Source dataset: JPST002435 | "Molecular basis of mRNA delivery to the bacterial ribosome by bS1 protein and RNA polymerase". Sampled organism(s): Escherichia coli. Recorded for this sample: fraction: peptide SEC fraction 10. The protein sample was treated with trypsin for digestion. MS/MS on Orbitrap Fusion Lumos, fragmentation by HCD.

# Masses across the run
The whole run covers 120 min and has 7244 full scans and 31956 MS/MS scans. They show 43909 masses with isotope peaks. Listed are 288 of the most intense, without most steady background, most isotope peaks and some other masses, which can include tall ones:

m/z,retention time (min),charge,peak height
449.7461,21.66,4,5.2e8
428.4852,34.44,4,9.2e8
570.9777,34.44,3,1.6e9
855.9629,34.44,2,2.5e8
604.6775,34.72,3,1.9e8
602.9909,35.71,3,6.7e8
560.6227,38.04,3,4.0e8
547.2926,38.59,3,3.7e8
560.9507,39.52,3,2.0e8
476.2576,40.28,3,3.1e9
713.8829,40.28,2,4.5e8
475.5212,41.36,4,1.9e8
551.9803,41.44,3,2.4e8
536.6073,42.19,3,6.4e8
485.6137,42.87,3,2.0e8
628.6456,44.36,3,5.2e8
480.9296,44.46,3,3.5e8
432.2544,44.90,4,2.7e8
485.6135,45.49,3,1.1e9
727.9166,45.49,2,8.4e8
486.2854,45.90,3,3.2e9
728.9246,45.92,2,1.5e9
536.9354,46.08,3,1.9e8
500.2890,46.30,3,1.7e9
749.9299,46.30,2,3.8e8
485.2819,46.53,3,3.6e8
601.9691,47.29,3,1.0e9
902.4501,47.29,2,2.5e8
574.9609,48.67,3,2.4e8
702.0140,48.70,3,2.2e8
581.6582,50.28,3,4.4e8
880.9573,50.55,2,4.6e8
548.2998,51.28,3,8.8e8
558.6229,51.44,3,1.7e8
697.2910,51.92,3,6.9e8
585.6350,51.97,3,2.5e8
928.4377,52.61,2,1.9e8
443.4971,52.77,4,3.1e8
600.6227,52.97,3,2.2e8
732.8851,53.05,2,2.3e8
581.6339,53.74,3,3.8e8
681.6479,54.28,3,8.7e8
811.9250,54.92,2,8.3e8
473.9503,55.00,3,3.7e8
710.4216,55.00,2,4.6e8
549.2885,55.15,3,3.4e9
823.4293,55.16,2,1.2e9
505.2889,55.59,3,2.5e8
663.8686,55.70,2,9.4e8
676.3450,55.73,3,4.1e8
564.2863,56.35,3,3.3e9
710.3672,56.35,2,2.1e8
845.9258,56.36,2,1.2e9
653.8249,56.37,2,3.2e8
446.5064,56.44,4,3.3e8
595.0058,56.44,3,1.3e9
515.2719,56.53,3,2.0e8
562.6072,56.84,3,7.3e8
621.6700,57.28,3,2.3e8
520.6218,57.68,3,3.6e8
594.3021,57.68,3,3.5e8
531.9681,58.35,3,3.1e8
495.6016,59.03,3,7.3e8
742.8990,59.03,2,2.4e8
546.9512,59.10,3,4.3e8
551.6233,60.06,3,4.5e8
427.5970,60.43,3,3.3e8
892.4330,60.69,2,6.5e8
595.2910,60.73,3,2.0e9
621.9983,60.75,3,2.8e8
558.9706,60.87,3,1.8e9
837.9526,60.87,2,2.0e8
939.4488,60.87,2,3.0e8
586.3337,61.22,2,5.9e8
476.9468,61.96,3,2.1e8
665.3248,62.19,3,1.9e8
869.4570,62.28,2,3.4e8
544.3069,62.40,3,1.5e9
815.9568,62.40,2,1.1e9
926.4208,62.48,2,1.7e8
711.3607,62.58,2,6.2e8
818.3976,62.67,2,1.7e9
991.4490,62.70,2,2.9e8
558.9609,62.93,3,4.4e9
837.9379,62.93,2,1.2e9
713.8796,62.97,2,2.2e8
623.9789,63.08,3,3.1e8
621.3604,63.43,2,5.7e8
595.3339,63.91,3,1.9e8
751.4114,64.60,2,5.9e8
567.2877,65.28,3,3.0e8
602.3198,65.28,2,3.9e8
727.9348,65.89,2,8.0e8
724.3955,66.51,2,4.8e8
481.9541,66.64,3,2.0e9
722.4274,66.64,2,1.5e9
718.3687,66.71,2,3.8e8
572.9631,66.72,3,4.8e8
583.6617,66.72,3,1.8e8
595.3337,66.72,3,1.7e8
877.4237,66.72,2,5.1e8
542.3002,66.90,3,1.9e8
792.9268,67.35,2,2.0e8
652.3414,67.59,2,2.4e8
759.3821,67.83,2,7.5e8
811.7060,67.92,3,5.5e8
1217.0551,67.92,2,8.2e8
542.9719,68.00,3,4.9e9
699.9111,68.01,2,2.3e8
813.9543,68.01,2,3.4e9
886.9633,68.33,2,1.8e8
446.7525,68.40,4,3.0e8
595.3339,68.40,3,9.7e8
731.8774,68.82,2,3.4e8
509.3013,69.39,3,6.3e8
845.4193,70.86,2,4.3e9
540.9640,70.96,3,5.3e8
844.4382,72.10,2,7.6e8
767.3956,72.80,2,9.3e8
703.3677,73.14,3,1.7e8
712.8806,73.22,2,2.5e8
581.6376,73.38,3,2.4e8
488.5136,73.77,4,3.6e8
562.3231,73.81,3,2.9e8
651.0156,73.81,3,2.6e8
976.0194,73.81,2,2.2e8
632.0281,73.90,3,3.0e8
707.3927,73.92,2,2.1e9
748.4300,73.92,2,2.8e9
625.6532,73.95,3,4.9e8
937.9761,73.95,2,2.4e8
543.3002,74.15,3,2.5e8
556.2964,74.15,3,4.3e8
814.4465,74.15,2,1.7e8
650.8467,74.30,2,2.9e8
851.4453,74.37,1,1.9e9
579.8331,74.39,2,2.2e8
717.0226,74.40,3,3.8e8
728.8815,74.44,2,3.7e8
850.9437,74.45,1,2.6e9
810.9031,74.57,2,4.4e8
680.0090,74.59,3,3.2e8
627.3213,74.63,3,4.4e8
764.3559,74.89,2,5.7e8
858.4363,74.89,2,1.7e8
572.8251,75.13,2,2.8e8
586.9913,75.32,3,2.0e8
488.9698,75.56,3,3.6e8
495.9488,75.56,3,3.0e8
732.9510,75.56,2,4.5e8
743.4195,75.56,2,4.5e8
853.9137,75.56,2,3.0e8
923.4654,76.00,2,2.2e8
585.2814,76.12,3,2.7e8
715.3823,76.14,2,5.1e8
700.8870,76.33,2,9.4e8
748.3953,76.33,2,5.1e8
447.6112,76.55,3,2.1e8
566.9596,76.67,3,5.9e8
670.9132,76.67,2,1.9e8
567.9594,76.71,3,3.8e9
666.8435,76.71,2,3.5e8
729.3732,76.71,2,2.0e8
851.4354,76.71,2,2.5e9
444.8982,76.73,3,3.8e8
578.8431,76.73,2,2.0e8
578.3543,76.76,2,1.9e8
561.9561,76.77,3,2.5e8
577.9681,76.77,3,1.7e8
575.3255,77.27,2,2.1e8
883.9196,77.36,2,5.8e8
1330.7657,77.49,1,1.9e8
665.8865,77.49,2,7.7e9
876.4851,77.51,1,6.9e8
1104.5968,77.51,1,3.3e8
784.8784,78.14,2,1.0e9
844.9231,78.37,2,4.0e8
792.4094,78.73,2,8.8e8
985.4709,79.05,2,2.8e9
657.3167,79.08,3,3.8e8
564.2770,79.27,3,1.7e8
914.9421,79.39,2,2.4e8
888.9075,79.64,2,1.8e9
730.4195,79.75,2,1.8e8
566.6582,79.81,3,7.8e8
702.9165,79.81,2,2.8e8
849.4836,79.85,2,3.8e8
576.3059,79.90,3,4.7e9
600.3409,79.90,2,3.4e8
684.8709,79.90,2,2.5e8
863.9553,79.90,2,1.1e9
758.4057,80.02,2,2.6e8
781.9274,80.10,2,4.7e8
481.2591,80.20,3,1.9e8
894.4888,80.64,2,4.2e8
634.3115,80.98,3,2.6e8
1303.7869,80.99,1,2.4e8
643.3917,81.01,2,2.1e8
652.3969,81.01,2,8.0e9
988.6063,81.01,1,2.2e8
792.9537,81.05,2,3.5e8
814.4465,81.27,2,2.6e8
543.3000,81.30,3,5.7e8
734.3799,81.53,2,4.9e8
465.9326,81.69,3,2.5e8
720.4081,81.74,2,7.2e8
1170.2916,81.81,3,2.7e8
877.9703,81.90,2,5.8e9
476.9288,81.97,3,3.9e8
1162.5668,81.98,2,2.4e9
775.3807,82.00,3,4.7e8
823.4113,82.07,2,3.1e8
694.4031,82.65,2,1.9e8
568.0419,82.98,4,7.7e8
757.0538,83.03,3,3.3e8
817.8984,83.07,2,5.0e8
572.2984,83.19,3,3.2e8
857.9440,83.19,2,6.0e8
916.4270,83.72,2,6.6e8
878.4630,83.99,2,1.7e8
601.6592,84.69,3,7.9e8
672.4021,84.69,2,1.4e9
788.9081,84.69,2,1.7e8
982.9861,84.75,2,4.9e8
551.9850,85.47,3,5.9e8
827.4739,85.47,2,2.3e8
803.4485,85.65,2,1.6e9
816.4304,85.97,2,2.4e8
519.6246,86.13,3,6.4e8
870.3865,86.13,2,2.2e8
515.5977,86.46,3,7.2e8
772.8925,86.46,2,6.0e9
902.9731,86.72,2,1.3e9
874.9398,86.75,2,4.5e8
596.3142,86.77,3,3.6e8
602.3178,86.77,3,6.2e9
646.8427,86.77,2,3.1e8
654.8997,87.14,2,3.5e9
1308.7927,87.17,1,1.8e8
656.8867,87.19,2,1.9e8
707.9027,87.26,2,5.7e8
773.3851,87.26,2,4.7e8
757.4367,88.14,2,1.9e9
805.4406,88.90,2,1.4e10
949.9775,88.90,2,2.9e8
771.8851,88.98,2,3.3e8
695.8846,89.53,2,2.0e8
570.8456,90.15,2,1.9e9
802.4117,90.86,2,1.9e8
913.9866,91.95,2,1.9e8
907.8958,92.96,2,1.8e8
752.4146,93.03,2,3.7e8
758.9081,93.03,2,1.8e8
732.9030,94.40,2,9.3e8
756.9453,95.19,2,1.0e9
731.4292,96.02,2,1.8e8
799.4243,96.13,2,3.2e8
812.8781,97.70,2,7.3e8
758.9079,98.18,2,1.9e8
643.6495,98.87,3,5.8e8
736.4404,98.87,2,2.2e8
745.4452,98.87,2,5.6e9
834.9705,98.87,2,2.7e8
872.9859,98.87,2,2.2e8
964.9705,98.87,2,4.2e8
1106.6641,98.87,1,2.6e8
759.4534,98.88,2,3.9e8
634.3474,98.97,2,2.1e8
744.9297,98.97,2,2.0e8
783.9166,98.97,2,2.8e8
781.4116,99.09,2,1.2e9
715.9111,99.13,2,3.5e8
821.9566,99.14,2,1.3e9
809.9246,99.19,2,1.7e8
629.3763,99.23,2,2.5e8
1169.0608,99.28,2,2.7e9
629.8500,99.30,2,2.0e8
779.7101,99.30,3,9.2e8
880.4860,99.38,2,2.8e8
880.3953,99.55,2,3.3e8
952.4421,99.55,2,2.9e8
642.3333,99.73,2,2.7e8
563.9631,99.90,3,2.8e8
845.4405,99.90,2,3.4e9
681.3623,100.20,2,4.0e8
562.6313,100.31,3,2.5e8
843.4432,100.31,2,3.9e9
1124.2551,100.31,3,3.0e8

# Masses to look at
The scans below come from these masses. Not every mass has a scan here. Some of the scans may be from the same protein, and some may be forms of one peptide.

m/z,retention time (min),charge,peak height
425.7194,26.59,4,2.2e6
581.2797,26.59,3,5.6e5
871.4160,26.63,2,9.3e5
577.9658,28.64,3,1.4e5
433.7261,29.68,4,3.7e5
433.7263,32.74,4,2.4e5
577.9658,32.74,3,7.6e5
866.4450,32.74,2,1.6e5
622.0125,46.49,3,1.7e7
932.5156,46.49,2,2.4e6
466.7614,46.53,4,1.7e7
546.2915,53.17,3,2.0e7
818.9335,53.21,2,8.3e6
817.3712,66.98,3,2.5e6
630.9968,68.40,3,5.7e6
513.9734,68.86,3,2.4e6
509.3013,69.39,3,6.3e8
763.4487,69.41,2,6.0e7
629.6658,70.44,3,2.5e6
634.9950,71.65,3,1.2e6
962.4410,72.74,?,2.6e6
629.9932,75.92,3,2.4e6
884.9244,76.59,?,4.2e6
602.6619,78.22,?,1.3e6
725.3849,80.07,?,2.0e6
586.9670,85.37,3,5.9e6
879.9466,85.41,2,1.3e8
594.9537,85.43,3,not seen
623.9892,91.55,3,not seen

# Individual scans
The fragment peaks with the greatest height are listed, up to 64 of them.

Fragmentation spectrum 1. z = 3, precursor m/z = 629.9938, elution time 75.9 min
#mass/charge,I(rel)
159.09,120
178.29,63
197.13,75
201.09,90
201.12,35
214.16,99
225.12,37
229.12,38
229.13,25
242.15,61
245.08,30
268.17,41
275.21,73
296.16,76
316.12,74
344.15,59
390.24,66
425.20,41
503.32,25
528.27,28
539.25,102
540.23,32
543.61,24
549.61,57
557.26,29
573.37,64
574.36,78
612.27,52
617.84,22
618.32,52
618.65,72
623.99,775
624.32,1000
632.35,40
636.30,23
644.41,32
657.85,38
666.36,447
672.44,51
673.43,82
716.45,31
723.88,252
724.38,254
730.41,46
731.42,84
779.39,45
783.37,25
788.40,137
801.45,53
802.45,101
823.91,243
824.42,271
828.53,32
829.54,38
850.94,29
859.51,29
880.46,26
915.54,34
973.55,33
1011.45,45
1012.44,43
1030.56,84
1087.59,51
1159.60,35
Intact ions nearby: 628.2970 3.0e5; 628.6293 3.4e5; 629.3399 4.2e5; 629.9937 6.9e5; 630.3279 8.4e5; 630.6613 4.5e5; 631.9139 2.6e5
Leading candidate: QLAEDPFNNWVALN[Deamidated]KK
Reliability: high, 99%
Peak labels:
159.09,imm W
201.09,int AE
201.12,int LN[Deamidated]-CO
214.16,a2
225.12,b2-NH3
229.12,int LN[Deamidated]
242.15,b2
245.08,int ED
275.21,y2
296.16,b3-NH3
316.12,int AED
390.24,y3
425.20,b4-NH3
503.32,y4
539.25,b5-H2O
540.23,b5-NH3
549.61,y14³⁺
557.26,b5
574.36,y5
617.84,y10²⁺
623.99,precursor-H2O³⁺
624.32,precursor-NH3³⁺
636.30,b6-H2O
657.85,y11-NH3²⁺
666.36,y11²⁺
673.43,y6
723.88,y12²⁺
724.38,y12²⁺ isotope
779.39,y13-H2O²⁺
783.37,b7-H2O
788.40,y13²⁺
823.91,y14²⁺
824.42,y14²⁺ isotope
859.51,y7
880.46,y15²⁺
973.55,y8
1011.45,b9-H2O
1012.44,b9-NH3
1087.59,y9

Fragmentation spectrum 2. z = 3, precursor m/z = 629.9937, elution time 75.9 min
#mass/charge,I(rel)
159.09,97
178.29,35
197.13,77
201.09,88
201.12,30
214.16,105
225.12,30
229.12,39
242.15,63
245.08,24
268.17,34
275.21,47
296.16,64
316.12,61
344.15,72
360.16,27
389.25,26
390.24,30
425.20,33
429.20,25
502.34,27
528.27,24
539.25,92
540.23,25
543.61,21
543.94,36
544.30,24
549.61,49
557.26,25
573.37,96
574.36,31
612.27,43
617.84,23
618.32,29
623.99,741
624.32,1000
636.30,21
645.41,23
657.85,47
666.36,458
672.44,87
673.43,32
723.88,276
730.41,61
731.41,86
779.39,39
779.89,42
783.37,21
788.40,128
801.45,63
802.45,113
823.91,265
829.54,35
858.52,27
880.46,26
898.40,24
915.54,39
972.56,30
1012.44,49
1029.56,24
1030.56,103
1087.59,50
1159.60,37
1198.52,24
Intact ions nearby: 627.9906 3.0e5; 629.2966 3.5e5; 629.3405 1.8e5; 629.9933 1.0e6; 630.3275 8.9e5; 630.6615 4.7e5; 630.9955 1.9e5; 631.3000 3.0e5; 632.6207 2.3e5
Same precursor as scan 1 and at about the same time. A modification may sit on another residue here, which would move the fragments between the two sites. Recurring here: scan 1's y9, y10²⁺, y11²⁺, y12²⁺, y13²⁺, y14²⁺, y14³⁺ and y15²⁺.
Leading candidate: QLAEDPFN[Deamidated]NWVALNKK
Reliability: fairly high, 90%
Alternatives: QLAEDPFNN[Deamidated]WVALNKK [very low, 5%]
The site of the modification is ambiguous.
Peak labels (top candidate):
159.09,imm W
201.09,int AE
214.16,a2
225.12,b2-NH3
242.15,b2
245.08,int ED
275.21,y2
296.16,b3-NH3
316.12,int AED
360.16,int DPF
389.25,y3
425.20,b4-NH3
429.20,int LAED
502.34,y4
539.25,b5-H2O
540.23,b5-NH3
544.30,y9²⁺
549.61,y14³⁺
557.26,b5
573.37,y5
617.84,y10²⁺
623.99,precursor-H2O³⁺
624.32,precursor-NH3³⁺
636.30,b6-H2O
657.85,y11-NH3²⁺
666.36,y11²⁺
672.44,y6
723.88,y12²⁺
779.39,y13-H2O²⁺
779.89,y13-H2O²⁺ isotope
783.37,b7-H2O
788.40,y13²⁺
823.91,y14²⁺
858.52,y7
880.46,y15²⁺
898.40,b8-H2O
972.56,y8
1012.44,b9-H2O
1087.59,y9
1198.52,b10-H2O

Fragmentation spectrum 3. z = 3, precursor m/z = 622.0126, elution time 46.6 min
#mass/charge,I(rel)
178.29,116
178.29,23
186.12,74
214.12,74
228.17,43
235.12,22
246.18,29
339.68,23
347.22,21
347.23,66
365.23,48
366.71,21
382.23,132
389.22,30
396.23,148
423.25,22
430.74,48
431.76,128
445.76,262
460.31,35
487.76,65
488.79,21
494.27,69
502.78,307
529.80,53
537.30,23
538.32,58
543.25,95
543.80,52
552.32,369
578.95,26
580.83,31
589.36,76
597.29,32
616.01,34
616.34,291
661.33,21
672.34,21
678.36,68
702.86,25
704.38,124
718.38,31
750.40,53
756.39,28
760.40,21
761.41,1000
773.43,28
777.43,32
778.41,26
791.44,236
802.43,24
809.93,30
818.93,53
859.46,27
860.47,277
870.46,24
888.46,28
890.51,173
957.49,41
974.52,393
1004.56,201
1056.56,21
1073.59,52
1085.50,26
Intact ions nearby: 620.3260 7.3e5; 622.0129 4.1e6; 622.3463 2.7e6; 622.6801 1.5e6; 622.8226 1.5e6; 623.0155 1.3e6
Leading candidate: VKHPSEIVNVGDEITVK
Reliability: high, 99%
Peak labels:
186.12,int VN-CO
214.12,int VN
228.17,b2
235.12,int HP
246.18,y2
339.68,b6²⁺
347.22,b3-H2O
347.23,y3
365.23,b3
396.23,b7²⁺
430.74,y8²⁺
445.76,b8²⁺
460.31,y4
487.76,y9²⁺
494.27,b9-NH3²⁺
502.78,b9²⁺
537.30,y10²⁺
543.80,b10-NH3²⁺
552.32,b10²⁺
580.83,b11²⁺
589.36,y5
616.01,precursor-H2O³⁺
616.34,precursor-NH3³⁺
661.33,b6-NH3
678.36,b6
702.86,b13²⁺
704.38,y6
750.40,y14²⁺
761.41,y7
773.43,b7-H2O
791.44,b7
809.93,b15²⁺
818.93,y15²⁺
859.46,b16²⁺
860.47,y8
890.51,b8
957.49,y9-NH3
974.52,y9
1004.56,b9
1056.56,y10-NH3
1073.59,y10

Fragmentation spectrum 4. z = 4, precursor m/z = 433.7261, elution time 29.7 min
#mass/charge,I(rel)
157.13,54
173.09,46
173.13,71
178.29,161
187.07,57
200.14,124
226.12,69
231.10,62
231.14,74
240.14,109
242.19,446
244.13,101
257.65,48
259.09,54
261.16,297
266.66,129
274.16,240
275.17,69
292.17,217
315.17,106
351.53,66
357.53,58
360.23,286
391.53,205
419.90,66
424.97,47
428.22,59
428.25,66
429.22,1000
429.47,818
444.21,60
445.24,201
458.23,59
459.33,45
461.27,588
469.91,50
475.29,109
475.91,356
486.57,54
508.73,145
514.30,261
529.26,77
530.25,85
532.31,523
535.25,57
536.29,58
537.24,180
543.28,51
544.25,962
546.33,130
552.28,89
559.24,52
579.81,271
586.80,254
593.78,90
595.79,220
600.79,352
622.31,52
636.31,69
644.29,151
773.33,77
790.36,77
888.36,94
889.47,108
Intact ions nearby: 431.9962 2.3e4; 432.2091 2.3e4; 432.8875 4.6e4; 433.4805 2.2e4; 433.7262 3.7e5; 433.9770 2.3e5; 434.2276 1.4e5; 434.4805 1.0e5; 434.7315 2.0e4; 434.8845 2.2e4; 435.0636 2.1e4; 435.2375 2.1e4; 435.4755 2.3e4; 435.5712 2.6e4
Leading candidate: AKDE[Methyl]ADEKDAIATVNK
Reliability: medium, 80%
Alternatives: AKD[Methyl]EADEKDAIATVNK [very low, 5%]; anything else [very low, 15%]
The site of the modification is ambiguous.
Peak labels (top candidate):
173.09,int AT
187.07,int AD
200.14,b2
231.10,int DE[Methyl]-CO
231.14,y4²⁺
244.13,y2-NH3
257.65,y5-H2O²⁺
259.09,int DE[Methyl]
261.16,y2
266.66,y5²⁺
315.17,b3
360.23,y3
428.25,int KDAI
429.22,precursor-H2O⁴⁺
429.47,precursor-NH3⁴⁺
444.21,int ADEK
458.23,b4
461.27,y4
508.73,b9²⁺
514.30,y5-H2O
529.26,b5
532.31,y5
535.25,b10-H2O²⁺
536.29,y10-NH3²⁺
544.25,b10²⁺
600.79,b11²⁺
636.31,b12²⁺
644.29,b6
773.33,b7

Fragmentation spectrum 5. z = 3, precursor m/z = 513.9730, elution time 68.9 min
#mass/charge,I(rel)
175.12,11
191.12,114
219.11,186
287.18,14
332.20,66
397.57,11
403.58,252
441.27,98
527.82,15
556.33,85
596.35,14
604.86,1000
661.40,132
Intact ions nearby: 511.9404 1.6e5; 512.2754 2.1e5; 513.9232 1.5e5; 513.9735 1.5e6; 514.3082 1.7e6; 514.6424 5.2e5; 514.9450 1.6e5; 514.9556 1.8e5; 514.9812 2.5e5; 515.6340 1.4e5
Leading candidate: unassigned

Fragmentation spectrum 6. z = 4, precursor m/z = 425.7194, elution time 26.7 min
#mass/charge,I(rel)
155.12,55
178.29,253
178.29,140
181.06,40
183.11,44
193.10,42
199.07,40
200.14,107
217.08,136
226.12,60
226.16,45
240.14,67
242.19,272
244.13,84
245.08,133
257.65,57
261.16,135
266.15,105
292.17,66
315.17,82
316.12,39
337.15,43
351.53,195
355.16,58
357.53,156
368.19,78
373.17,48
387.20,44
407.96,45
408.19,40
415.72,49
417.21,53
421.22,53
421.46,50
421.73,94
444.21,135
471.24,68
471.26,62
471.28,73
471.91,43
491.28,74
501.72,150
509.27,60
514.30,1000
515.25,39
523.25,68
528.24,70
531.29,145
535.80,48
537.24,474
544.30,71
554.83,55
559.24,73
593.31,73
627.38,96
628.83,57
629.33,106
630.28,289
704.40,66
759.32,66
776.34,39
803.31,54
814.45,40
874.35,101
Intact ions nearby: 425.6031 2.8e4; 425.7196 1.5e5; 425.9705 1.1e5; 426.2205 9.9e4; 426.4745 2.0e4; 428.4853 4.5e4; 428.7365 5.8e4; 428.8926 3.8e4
Leading candidate: AKDEADEKDAIAT[Dehydrated]VNK
Reliability: fairly high, 85%
Alternatives: anything else [very low, 15%]
Peak labels:
183.11,b2-NH3
200.14,b2
217.08,int DE-CO
244.13,y2-NH3
245.08,int DE
257.65,y5²⁺
261.16,y2
315.17,b3
316.12,int DEA
355.16,int KDE-H2O
357.53,y10³⁺
368.19,int AT[Dehydrated]VN
373.17,int KDE
407.96,y15⁴⁺
421.22,precursor-H2O⁴⁺
421.46,precursor-NH3⁴⁺
444.21,b4
471.28,y9²⁺
501.72,b9²⁺
514.30,y5
515.25,b5
528.24,b10-H2O²⁺
535.80,y10²⁺
537.24,b10²⁺
593.31,y11²⁺
627.38,y6
628.83,y12²⁺
630.28,b6
759.32,b7

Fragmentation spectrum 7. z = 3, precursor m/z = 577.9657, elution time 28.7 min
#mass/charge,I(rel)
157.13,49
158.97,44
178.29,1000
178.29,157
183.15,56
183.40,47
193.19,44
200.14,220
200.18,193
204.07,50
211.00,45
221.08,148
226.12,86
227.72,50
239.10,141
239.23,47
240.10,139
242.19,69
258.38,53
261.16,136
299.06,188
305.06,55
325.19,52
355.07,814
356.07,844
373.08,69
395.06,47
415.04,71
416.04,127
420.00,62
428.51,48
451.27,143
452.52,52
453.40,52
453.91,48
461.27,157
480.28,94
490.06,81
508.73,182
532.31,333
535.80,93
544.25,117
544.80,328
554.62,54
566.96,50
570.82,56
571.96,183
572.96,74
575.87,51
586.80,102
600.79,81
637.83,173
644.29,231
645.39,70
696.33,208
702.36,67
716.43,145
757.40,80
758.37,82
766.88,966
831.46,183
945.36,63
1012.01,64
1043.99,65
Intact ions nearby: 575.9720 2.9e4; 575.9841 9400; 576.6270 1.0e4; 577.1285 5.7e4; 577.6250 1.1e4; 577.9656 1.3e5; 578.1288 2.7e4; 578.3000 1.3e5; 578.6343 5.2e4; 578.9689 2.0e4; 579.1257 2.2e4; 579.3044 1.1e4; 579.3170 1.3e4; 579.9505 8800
Leading candidate: unidentified

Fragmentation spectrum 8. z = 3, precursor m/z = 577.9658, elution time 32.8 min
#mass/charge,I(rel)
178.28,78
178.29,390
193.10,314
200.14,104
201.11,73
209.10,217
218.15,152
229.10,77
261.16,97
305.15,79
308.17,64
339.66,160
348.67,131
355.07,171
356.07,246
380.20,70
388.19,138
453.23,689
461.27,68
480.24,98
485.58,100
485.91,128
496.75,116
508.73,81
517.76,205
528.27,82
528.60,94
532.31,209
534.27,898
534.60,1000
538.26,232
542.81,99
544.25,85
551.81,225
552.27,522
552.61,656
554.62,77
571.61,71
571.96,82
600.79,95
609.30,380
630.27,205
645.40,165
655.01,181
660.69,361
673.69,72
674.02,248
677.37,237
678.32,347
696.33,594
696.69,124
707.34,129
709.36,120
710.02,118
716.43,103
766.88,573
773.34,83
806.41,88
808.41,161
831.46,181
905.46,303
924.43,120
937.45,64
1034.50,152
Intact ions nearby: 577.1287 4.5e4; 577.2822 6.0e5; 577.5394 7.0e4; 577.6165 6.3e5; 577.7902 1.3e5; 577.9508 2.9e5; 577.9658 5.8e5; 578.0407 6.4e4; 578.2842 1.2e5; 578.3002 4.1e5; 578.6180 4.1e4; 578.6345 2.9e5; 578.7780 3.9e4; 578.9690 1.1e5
Relative to scan 6, the neutral mass is about 32.03 Da heavier. The peaks in common include scan 6's b2, b6 and y2. Shifted by that mass, divided by the ion's charge: that scan's y10²⁺ to 551.81.
Leading candidate: AKDEADE[Methyl]KDAIATVNK
Reliability: fairly high, 90%
Peak labels:
200.14,b2
261.16,y2
461.27,y4
508.73,b9²⁺
532.31,y5
542.81,y10-H2O²⁺
544.25,b10²⁺
551.81,y10²⁺
571.96,precursor-H2O³⁺
600.79,b11²⁺
630.27,b6
645.40,y6
678.32,b13-NH3²⁺
709.36,y13²⁺
716.43,y7
766.88,y14²⁺
773.34,b7
831.46,y8

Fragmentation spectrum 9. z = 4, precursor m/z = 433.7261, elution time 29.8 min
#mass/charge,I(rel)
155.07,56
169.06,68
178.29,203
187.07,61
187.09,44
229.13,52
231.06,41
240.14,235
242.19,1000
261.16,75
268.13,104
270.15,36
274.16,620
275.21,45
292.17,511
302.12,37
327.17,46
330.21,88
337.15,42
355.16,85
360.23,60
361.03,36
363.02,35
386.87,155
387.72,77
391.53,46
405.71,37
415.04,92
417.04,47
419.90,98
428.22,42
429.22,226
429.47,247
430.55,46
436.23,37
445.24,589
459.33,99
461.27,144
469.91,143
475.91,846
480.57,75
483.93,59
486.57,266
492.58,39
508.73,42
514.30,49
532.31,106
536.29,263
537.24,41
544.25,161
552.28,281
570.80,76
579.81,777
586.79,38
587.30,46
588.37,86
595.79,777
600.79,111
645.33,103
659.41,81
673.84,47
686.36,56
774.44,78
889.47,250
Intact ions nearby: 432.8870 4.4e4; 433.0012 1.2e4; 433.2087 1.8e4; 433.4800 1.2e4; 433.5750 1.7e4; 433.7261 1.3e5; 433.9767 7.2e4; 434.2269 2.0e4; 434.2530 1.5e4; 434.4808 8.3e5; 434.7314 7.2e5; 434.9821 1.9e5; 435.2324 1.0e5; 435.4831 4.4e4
Leading candidate: unknown

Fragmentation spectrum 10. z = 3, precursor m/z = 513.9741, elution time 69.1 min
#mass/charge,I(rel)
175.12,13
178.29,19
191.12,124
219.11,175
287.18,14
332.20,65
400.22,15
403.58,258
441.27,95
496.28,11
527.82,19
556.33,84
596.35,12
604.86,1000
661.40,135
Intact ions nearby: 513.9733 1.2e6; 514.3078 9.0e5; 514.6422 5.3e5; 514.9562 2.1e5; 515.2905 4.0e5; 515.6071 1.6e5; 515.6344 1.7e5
Leading candidate: AFLPGSLVDVR[Methyl]PVR
Reliability: very low, 20%
Alternatives: AFLPGSLVD[Methyl]VRPVR [very low, 15%]; anything else [medium, 65%]
The site of the modification is ambiguous.
Peak labels (top candidate):
175.12,y1
191.12,a2
219.11,b2
332.20,b3
403.58,y11³⁺
441.27,y12³⁺
527.82,y9²⁺
556.33,y10²⁺
596.35,y11-NH3²⁺
604.86,y11²⁺
661.40,y12²⁺

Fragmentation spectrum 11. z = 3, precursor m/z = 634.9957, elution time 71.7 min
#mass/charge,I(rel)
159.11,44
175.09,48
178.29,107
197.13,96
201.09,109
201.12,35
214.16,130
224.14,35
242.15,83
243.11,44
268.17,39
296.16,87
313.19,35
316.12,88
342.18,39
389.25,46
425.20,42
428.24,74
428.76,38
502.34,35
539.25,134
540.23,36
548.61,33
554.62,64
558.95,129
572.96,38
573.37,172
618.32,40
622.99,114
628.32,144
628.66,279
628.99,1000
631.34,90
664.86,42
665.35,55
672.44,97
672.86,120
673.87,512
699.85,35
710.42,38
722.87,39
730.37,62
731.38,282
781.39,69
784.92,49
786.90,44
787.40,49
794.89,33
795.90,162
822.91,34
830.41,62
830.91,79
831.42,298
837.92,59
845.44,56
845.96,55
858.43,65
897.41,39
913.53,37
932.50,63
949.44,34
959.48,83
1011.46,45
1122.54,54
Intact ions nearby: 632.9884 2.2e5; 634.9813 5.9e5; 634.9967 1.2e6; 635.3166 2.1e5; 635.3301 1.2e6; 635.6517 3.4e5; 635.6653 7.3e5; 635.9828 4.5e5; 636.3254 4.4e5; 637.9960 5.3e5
Relative to scan 1, the neutral mass is about 15.01 Da heavier. Recurring here: scan 1's b2. Shifted by that mass, divided by the ion's charge: scan 1's y11²⁺ to 673.87, y12²⁺ to 731.38, y13²⁺ to 795.90, y14²⁺ to 831.42, y14³⁺ to 554.62.
Leading candidate: QLAEDPFNNW[Oxidation]VALNKK
Reliability: medium, 75%
Alternatives: anything else [very low, 25%]
Peak labels:
201.09,int AE
214.16,a2
224.14,b2-H2O
242.15,b2
296.16,b3-NH3
313.19,b3
316.12,int AED
389.25,y3
425.20,b4-NH3
502.34,y4
539.25,b5-H2O
540.23,b5-NH3
554.62,y14³⁺
573.37,y5
628.99,precursor-H2O³⁺
665.35,y11-NH3²⁺
672.44,y6
673.87,y11²⁺
722.87,y12-NH3²⁺
731.38,y12²⁺
786.90,y13-H2O²⁺
787.40,y13-H2O²⁺ isotope
795.90,y13²⁺
822.91,y14-NH3²⁺
831.42,y14²⁺
897.41,b8-H2O
1011.46,b9-H2O

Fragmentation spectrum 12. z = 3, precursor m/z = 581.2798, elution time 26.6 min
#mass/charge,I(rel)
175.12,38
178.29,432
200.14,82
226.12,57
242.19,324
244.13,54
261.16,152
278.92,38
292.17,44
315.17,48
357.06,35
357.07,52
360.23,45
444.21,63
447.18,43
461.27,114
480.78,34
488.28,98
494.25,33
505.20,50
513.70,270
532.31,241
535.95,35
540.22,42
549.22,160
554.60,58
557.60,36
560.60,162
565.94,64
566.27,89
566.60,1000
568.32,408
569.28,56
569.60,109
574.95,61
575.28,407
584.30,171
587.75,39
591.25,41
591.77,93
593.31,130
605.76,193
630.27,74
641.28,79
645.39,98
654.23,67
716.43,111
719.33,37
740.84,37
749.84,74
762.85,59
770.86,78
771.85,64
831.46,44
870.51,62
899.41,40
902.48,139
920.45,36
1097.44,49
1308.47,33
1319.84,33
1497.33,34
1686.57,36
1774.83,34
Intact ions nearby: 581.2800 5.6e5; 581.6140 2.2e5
Against scan 8, the neutral mass is about 9.94 Da heavier. Recurring here: that scan's b2, b6, y2, y4, y5, y6, y7 and y8. Moved by the same mass, divided by the ion's charge: scan 8's b9²⁺ to 513.70, b10²⁺ to 549.22, b11²⁺ to 605.76, y14²⁺ to 771.85.
Leading candidate: AKDEADEKDAIATVNK and an aluminium ion in place of three protons (+23.958 Da), position not fixed by the fragments
Reliability: fairly high, 90%
Peak labels:
200.14,b2
244.13,y2-NH3
261.16,y2
315.17,b3
360.23,y3
444.21,b4
447.18,b8-H2O²⁺
461.27,y4
513.70,b9²⁺
532.31,y5
540.22,b10-H2O²⁺
549.22,b10²⁺
557.60,y15³⁺
575.28,precursor-H2O³⁺
605.76,b11²⁺
630.27,b6
641.28,b12²⁺
645.39,y6
716.43,y7
762.85,y14-H2O²⁺
771.85,y14²⁺
831.46,y8
1097.44,b10

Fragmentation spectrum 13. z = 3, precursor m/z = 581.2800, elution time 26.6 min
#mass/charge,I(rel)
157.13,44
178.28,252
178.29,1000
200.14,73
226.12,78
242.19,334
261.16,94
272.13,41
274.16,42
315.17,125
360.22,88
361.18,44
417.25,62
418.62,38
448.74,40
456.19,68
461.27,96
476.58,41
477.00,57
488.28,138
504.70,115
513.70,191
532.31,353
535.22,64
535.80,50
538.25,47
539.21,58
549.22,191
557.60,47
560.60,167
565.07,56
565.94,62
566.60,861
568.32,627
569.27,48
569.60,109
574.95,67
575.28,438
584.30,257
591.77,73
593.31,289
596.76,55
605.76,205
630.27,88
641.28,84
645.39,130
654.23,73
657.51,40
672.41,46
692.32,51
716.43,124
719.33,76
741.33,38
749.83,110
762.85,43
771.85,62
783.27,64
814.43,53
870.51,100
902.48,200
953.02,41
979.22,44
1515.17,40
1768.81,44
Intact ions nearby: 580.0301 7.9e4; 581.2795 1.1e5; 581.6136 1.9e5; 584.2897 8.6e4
The same precursor as scan 12 and at about the same time. A modification may sit on another residue here, which would move the fragments between the two sites. Shared peaks include scan 12's y2, y3, y4, y5, y6, y7, y14²⁺ and y15³⁺.
Leading candidate: AKDEADEKDAIATVNK + an aluminium ion in place of three protons (+23.958 Da) (site open)
Reliability: fairly high, 90%
Peak labels:
200.14,b2
261.16,y2
315.17,b3
360.22,y3
456.19,b8²⁺
461.27,y4
504.70,b9-H2O²⁺
513.70,b9²⁺
532.31,y5
535.80,y10-H2O²⁺
539.21,b5
549.22,b10²⁺
557.60,y15³⁺
575.28,precursor-H2O³⁺
593.31,y11-H2O²⁺
596.76,b11-H2O²⁺
605.76,b11²⁺
641.28,b12²⁺
645.39,y6
654.23,b6
716.43,y7
762.85,y14-H2O²⁺
771.85,y14²⁺
783.27,b7
814.43,y8-NH3

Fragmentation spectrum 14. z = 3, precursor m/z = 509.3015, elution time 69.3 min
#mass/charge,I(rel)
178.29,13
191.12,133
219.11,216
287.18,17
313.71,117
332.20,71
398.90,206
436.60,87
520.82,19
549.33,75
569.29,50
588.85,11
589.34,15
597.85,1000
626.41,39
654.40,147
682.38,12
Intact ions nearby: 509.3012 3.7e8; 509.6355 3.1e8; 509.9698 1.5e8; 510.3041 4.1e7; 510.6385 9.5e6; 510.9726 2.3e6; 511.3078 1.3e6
Leading candidate: AFLPGSLVDVRPVR
Reliability: fairly high, 90%
Peak labels:
191.12,a2
219.11,b2
313.71,y5²⁺
332.20,b3
398.90,y11³⁺
436.60,y12³⁺
520.82,y9²⁺
549.33,y10²⁺
569.29,int PGSLVD
588.85,y11-H2O²⁺
589.34,y11-NH3²⁺
597.85,y11²⁺
626.41,y5
654.40,y12²⁺

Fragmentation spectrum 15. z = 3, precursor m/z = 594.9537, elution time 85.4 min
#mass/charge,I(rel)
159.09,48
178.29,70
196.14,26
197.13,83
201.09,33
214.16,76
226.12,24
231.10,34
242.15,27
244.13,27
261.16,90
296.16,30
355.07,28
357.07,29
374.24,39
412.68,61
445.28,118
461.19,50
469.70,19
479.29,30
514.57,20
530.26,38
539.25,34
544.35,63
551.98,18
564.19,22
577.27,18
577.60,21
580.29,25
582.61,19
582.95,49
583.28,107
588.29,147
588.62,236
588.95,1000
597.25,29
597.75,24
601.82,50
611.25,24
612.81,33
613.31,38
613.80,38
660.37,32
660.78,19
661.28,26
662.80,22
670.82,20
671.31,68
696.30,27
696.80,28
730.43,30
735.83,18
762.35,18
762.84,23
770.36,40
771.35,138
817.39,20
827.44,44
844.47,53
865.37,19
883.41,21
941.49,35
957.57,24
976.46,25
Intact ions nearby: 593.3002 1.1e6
Against scan 2, the neutral mass is about 105.12 Da lighter. The peaks in common include that scan's b2. Moved by the same mass, divided by the ion's charge: that scan's y12²⁺ to 671.31 (y11²⁺ here), y13²⁺ to 735.83 (y12²⁺ here), y14²⁺ to 771.35 (y13²⁺ here), y14³⁺ to 514.57 (y13³⁺ here).
Leading candidate: QLAEDPFNNWVALNK + an aluminium ion in place of three protons (+23.958 Da) (site open)
Reliability: fairly high, 90%
Peak labels:
159.09,imm W
201.09,int AE
214.16,a2
242.15,b2
244.13,y2-NH3
261.16,y2
296.16,b3-NH3
374.24,y3
445.28,y4
514.57,y13³⁺
544.35,y5
564.19,b5-NH3
588.95,precursor-H2O³⁺
601.82,y10²⁺
662.80,y11-NH3²⁺
671.31,y11²⁺
730.43,y6
735.83,y12²⁺
762.35,y13-H2O²⁺
762.84,y13-NH3²⁺
771.35,y13²⁺
827.44,y7-NH3
844.47,y7
941.49,y8-NH3

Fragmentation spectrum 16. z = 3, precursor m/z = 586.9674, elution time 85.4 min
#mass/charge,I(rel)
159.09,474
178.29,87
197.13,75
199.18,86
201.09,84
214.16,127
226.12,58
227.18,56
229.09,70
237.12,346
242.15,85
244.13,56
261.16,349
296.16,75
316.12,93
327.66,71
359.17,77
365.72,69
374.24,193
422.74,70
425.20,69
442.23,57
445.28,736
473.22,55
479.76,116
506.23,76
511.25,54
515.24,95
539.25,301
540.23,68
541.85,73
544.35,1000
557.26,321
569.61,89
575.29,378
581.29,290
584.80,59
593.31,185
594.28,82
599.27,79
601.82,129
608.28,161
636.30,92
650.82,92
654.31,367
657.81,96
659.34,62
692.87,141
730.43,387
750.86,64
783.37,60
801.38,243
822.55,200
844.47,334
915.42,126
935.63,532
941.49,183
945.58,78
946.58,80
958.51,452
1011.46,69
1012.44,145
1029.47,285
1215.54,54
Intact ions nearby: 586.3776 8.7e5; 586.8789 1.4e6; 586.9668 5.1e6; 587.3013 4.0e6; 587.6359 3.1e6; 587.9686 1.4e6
Relative to scan 15, the neutral mass is about 23.96 Da lighter. Shared peaks include that scan's b2, y2, y3, y4, y5, y6, y7 and y10²⁺. Shifted by that mass, divided by the ion's charge: scan 15's y11²⁺ to 659.34.
Leading candidate: QLAEDPFNNWVALNK
Reliability: high, 99%
Peak labels:
159.09,imm W
201.09,int AE
214.16,a2
229.09,int NN
242.15,b2
244.13,y2-NH3
261.16,y2
296.16,b3-NH3
316.12,int AED
359.17,int PFN
365.72,y6²⁺
374.24,y3
422.74,y7²⁺
425.20,b4-NH3
442.23,b4
445.28,y4
473.22,int PFNN
479.76,y8²⁺
539.25,b5-H2O
540.23,b5-NH3
544.35,y5
557.26,b5
581.29,precursor-NH3³⁺
593.31,y10-NH3²⁺
601.82,y10²⁺
636.30,b6-H2O
650.82,y11-NH3²⁺
654.31,b6
659.34,y11²⁺
730.43,y6
750.86,y13-NH3²⁺
783.37,b7-H2O
801.38,b7
844.47,y7
915.42,b8
941.49,y8-NH3
958.51,y8
1011.46,b9-H2O
1012.44,b9-NH3
1029.47,b9
1215.54,b10

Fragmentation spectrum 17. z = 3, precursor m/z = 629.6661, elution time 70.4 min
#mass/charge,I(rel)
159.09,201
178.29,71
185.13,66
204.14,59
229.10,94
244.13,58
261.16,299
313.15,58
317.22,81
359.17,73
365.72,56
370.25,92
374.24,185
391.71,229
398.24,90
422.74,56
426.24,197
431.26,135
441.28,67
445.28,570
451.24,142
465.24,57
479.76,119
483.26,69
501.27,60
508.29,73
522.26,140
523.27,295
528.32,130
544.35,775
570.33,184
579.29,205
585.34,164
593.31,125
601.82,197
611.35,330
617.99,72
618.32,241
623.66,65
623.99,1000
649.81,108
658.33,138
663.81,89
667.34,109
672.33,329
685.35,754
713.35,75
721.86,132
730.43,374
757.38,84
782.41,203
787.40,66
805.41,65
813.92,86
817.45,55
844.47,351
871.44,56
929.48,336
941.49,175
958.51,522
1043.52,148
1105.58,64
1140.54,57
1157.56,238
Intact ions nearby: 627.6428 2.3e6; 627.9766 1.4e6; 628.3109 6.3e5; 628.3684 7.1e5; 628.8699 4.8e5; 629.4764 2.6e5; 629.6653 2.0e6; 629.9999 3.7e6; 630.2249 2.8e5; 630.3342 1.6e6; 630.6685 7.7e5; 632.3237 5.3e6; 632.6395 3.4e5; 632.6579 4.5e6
Relative to scan 16, this peptide measures about 128.10 Da heavier. Recurring here: that scan's y5, y6, y6²⁺, y7, y7²⁺, y8, y8²⁺ and y10²⁺. Moved by the same mass: that scan's b2 to 370.25 (b3 here), b4 to 570.33 (b5 here), b5 to 685.35 (b6 here), b6 to 782.41 (b7 here), b7 to 929.48 (b8 here).
Leading candidate: KQLAEDPFNNWVALNK
Reliability: high, 99%
Peak labels:
159.09,imm W
185.13,int LA
244.13,y2-NH3
261.16,y2
359.17,int PFN
365.72,y6²⁺
370.25,b3
374.24,y3
391.71,b7²⁺
398.24,int VALN
422.74,y7²⁺
441.28,b4
445.28,y4
465.24,b8²⁺
479.76,y8²⁺
522.26,b9²⁺
544.35,y5
570.33,b5
579.29,b10²⁺
593.31,y10-NH3²⁺
601.82,y10²⁺
623.66,precursor-H2O³⁺
623.99,precursor-NH3³⁺
663.81,b11-NH3²⁺
667.34,b6-H2O
672.33,b11²⁺
685.35,b6
713.35,b12-NH3²⁺
721.86,b12²⁺
730.43,y6
757.38,b13²⁺
782.41,b7
805.41,b14-NH3²⁺
813.92,b14²⁺
844.47,y7
871.44,y15-NH3²⁺
929.48,b8
941.49,y8-NH3
958.51,y8
1043.52,b9
1105.58,y9
1140.54,b10-NH3
1157.56,b10

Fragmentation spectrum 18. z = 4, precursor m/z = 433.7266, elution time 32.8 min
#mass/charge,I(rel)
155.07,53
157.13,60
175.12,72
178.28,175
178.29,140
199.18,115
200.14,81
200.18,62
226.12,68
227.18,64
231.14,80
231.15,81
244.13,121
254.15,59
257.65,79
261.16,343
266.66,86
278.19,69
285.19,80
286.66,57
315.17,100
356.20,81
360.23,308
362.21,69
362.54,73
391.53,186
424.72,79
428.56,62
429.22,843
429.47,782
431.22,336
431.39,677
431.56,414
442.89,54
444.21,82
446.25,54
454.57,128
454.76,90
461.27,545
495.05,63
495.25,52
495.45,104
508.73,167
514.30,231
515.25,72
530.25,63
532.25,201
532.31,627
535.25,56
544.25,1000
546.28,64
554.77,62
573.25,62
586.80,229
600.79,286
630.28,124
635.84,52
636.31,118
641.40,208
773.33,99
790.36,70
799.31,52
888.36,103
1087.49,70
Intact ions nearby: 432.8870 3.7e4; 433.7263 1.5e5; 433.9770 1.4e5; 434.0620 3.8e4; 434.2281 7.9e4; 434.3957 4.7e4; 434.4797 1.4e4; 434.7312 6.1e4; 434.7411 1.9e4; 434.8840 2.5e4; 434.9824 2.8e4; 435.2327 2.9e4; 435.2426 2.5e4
Same neutral mass as scan 8, at another charge and at about the same time. The peaks in common include that scan's b6, b7, b9²⁺, b10²⁺, b11²⁺, y2, y4 and y5.
Leading candidate: AKDEADE[Methyl]KDAIATVNK
Reliability: fairly high, 85%
Alternatives: anything else [very low, 15%]
Peak labels:
200.14,b2
231.14,y4²⁺
244.13,y2-NH3
257.65,y5-H2O²⁺
261.16,y2
266.66,y5²⁺
315.17,b3
360.23,y3
429.22,precursor-H2O⁴⁺
429.47,precursor-NH3⁴⁺
444.21,b4
461.27,y4
508.73,b9²⁺
514.30,y5-H2O
515.25,b5
532.31,y5
535.25,b10-H2O²⁺
544.25,b10²⁺
600.79,b11²⁺
630.28,b6
635.84,y12-H2O²⁺
636.31,b12²⁺
773.33,b7
1087.49,b10

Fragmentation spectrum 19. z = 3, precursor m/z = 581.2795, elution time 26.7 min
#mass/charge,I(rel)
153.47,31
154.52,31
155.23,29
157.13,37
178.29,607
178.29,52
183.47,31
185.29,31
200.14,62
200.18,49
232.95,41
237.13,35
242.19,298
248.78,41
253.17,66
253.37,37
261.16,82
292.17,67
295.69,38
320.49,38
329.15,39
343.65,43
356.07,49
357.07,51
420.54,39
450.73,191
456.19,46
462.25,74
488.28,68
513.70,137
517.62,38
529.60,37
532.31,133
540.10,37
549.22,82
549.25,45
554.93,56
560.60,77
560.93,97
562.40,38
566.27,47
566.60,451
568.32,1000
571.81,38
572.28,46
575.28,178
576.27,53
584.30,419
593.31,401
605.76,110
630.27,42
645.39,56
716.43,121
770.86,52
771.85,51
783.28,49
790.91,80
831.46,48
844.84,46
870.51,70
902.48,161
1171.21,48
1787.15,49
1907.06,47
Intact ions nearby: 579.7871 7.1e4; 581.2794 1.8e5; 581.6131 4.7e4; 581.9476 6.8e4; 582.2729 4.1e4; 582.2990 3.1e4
Same precursor as scan 12 and at about the same time. The peaks in common include scan 12's b10²⁺, b11²⁺, y2, y5, y6, y7, y8 and y14²⁺.
Leading candidate: AKDEADEKDAIATVNK, carrying an aluminium ion in place of three protons (+23.958 Da) at an undetermined site
Reliability: fairly high, 90%
Peak labels:
200.14,b2
261.16,y2
456.19,b8²⁺
513.70,b9²⁺
532.31,y5
549.22,b10²⁺
575.28,precursor-H2O³⁺
605.76,b11²⁺
630.27,b6
645.39,y6
716.43,y7
771.85,y14²⁺
783.28,b7
831.46,y8

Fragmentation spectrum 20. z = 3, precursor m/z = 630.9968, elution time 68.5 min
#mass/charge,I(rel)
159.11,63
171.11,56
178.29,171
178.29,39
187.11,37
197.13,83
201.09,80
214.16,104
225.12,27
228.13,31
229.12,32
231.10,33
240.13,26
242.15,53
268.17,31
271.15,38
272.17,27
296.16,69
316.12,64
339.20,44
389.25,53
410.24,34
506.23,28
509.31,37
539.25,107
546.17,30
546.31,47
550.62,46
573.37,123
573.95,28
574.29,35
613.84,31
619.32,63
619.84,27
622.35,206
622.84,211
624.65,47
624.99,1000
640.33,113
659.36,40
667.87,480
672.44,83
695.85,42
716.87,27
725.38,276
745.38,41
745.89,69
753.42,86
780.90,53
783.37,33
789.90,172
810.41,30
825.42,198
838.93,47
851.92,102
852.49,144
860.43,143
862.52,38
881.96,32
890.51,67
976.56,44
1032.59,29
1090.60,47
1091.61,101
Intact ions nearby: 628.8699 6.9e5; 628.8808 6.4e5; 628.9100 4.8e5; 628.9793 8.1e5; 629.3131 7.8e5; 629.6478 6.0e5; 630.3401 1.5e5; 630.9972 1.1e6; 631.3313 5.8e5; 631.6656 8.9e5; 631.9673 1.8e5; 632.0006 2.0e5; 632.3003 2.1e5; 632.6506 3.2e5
Relative to scan 1, this peptide measures about 3.01 Da heavier. Recurring here: that scan's b2. Shifted by that mass, divided by the ion's charge: scan 1's y7 to 862.52, y8 to 976.56, y9 to 1090.60, y11²⁺ to 667.87, y12²⁺ to 725.38.
Leading candidate: QLAEDPFNNW[Trp->Kynurenin]VALNKK
Reliability: fairly high, 90%
Peak labels:
171.11,int VA
201.09,int AE
214.16,a2
225.12,b2-NH3
228.13,int LN
242.15,b2
296.16,b3-NH3
316.12,int AED
389.25,y3
539.25,b5-H2O
550.62,y14³⁺
573.37,y5
624.99,precursor-H2O³⁺
659.36,y11-NH3²⁺
667.87,y11²⁺
672.44,y6
716.87,y12-NH3²⁺
725.38,y12²⁺
780.90,y13-H2O²⁺
783.37,b7-H2O
789.90,y13²⁺
825.42,y14²⁺
862.52,y7
881.96,y15²⁺
976.56,y8
1090.60,y9

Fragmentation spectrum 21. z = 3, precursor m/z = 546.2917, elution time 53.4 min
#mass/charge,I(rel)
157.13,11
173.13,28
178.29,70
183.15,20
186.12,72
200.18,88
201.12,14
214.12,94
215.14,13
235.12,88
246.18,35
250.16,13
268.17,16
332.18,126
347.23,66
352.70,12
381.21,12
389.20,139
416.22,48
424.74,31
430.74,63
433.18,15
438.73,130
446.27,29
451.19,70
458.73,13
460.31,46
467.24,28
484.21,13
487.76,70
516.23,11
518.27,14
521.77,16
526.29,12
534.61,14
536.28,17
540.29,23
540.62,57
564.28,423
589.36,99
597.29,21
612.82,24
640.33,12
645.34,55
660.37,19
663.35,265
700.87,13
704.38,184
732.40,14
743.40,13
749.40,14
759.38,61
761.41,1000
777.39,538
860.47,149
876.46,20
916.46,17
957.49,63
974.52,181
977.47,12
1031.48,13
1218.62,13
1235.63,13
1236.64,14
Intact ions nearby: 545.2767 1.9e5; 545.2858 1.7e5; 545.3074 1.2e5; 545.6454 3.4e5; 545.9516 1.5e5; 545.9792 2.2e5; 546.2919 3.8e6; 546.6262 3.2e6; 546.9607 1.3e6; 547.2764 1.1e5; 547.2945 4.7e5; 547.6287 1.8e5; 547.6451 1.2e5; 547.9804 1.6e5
Against scan 3, this peptide measures about 227.16 Da lighter. Shared peaks include scan 3's y4, y5, y6, y7, y8, y8²⁺, y9 and y9²⁺. Shifted by that mass, divided by the ion's charge: that scan's b6 to 451.19 (b4 here), b7 to 564.28 (b5 here), b8 to 663.35 (b6 here), b8²⁺ to 332.18 (b6²⁺ here), b9 to 777.39 (b7 here).
Leading candidate: HPSEIVNVGDEITVK
Reliability: high, 99%
Peak labels:
173.13,int TV-CO
186.12,int VN-CO
201.12,int TV
214.12,int VN
215.14,int IT
235.12,b2
246.18,y2
332.18,b6²⁺
347.23,y3
352.70,y6²⁺
381.21,y7²⁺
389.20,b7²⁺
430.74,y8²⁺
433.18,b4-H2O
438.73,b8²⁺
451.19,b4
458.73,b9-NH3²⁺
460.31,y4
467.24,b9²⁺
487.76,y9²⁺
526.29,int PSEIV
536.28,a5
540.29,precursor-H2O³⁺
540.62,precursor-NH3³⁺
564.28,b5
589.36,y5
640.33,int PSEIVN
645.34,b6-H2O
663.35,b6
704.38,y6
743.40,y7-H2O
749.40,a7
759.38,b7-H2O
761.41,y7
777.39,b7
860.47,y8
876.46,b8
916.46,b9-NH3
957.49,y9-NH3
974.52,y9
1031.48,b10-NH3

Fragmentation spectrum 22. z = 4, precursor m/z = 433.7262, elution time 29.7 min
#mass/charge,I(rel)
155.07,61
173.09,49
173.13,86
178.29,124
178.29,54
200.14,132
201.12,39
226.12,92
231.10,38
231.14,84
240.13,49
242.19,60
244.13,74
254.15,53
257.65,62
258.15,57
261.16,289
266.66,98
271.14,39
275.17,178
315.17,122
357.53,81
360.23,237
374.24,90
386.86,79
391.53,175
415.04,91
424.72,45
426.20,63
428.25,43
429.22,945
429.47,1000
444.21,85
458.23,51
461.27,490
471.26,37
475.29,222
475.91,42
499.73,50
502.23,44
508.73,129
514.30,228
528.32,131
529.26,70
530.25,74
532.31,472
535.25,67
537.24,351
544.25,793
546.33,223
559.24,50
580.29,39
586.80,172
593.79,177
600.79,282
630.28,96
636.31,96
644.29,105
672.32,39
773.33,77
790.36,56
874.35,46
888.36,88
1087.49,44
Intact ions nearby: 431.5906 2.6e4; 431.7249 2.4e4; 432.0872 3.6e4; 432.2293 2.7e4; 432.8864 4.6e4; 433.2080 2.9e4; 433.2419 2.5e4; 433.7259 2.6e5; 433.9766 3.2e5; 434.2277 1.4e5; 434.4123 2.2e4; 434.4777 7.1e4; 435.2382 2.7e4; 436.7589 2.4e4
Leading candidate: not identified

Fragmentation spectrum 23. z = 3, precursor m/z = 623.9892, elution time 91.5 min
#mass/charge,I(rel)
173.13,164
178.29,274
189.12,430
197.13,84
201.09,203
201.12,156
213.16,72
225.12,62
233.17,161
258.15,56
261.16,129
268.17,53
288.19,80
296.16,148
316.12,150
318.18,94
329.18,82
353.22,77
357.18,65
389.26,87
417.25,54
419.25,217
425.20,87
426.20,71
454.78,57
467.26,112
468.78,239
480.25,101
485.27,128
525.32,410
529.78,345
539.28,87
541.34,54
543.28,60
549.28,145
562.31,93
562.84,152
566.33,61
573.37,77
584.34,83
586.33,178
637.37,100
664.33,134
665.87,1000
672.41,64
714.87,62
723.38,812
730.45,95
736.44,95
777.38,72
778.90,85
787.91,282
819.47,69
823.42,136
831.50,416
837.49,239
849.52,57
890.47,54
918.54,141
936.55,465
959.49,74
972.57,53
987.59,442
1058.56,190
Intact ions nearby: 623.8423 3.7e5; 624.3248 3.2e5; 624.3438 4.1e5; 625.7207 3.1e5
Relative to scan 2, the neutral mass is about 18.01 Da lighter. Shared peaks include that scan's y3, y5 and y8.
Leading candidate: [Gln->pyro-Glu]-QLAEDPFNNWVALNKK
Reliability: fairly high, 90%
Peak labels:
197.13,a2
225.12,b2
268.17,a3
296.16,b3
316.12,int AED
389.26,y3
425.20,b4
549.28,y14³⁺
573.37,y5
665.87,y11²⁺
714.87,y12-NH3²⁺
723.38,y12²⁺
778.90,y13-H2O²⁺
787.91,y13²⁺
823.42,y14²⁺
972.57,y8

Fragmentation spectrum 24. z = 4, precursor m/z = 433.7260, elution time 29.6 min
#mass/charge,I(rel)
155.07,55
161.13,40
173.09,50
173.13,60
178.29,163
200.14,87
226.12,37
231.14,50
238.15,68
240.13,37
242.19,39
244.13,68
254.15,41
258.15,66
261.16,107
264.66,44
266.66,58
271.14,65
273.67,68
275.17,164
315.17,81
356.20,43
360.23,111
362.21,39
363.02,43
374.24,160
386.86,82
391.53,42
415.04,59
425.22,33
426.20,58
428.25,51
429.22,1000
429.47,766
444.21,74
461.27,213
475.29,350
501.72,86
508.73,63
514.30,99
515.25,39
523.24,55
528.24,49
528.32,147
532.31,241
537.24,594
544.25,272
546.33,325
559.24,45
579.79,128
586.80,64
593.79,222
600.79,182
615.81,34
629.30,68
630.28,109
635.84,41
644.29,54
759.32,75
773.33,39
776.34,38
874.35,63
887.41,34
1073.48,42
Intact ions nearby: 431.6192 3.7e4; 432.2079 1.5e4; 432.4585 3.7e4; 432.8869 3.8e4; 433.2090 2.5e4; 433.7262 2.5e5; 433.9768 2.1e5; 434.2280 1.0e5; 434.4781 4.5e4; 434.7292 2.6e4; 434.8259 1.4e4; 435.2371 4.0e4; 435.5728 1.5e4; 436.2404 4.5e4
Leading candidate: unknown

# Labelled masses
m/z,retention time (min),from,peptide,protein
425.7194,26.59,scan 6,AKDEADEKDAIAT[Dehydrated]VNK,rpsA
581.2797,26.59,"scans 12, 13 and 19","AKDEADEKDAIATVNK, carrying an aluminium ion in place of three protons (+23.958 Da) at an undetermined site",rpsA
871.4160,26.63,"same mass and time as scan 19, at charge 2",AKDEADEKDAIATVNK + an aluminium ion in place of three protons (+23.958 Da) (site open),rpsA
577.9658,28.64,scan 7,no label,-
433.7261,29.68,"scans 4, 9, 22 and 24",AKDE[Methyl]ADEKDAIATVNK (site uncertain),rpsA
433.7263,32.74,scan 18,AKDEADE[Methyl]KDAIATVNK,rpsA
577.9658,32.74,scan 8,AKDEADE[Methyl]KDAIATVNK,rpsA
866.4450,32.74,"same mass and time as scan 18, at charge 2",AKDEADE[Methyl]KDAIATVNK,rpsA
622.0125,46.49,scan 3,VKHPSEIVNVGDEITVK,rpsA
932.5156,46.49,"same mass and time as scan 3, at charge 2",VKHPSEIVNVGDEITVK,rpsA
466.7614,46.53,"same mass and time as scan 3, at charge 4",VKHPSEIVNVGDEITVK,rpsA
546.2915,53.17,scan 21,HPSEIVNVGDEITVK,rpsA
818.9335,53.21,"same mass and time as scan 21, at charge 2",HPSEIVNVGDEITVK,rpsA
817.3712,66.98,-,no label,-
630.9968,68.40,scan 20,QLAEDPFNNW[Trp->Kynurenin]VALNKK,rpsA
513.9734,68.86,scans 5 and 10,AFLPGSLVDVR[Methyl]PVR (only a guess),"rpsA, if the peptide is right"
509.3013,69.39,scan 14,AFLPGSLVDVRPVR,rpsA
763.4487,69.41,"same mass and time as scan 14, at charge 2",AFLPGSLVDVRPVR,rpsA
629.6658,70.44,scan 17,KQLAEDPFNNWVALNK,rpsA
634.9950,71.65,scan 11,QLAEDPFNNW[Oxidation]VALNKK (uncertain),"rpsA, if the peptide is right"
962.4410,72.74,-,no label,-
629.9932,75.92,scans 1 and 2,QLAEDPFNNWVALN[Deamidated]KK,rpsA
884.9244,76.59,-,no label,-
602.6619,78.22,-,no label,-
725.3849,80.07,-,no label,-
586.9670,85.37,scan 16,QLAEDPFNNWVALNK,rpsA
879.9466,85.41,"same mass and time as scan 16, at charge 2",QLAEDPFNNWVALNK,rpsA
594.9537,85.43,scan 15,QLAEDPFNNWVALNK with an aluminium ion in place of three protons (+23.958 Da) (unlocalised),rpsA
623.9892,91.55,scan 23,[Gln->pyro-Glu]-QLAEDPFNNWVALNKK,rpsA

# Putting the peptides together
- Scans 1, 2, 3, 4, 6, 8, 12, 13, 14, 15, 16, 17, 18, 19, 20, 21 and 23: 7 peptides of Small ribosomal subunit protein bS1 (rpsA, P0AG69). These scans cover residues 129-142, 228-244, 434-450 and 521-536 of its 557 residues. Scans 10 and 11 may belong here too.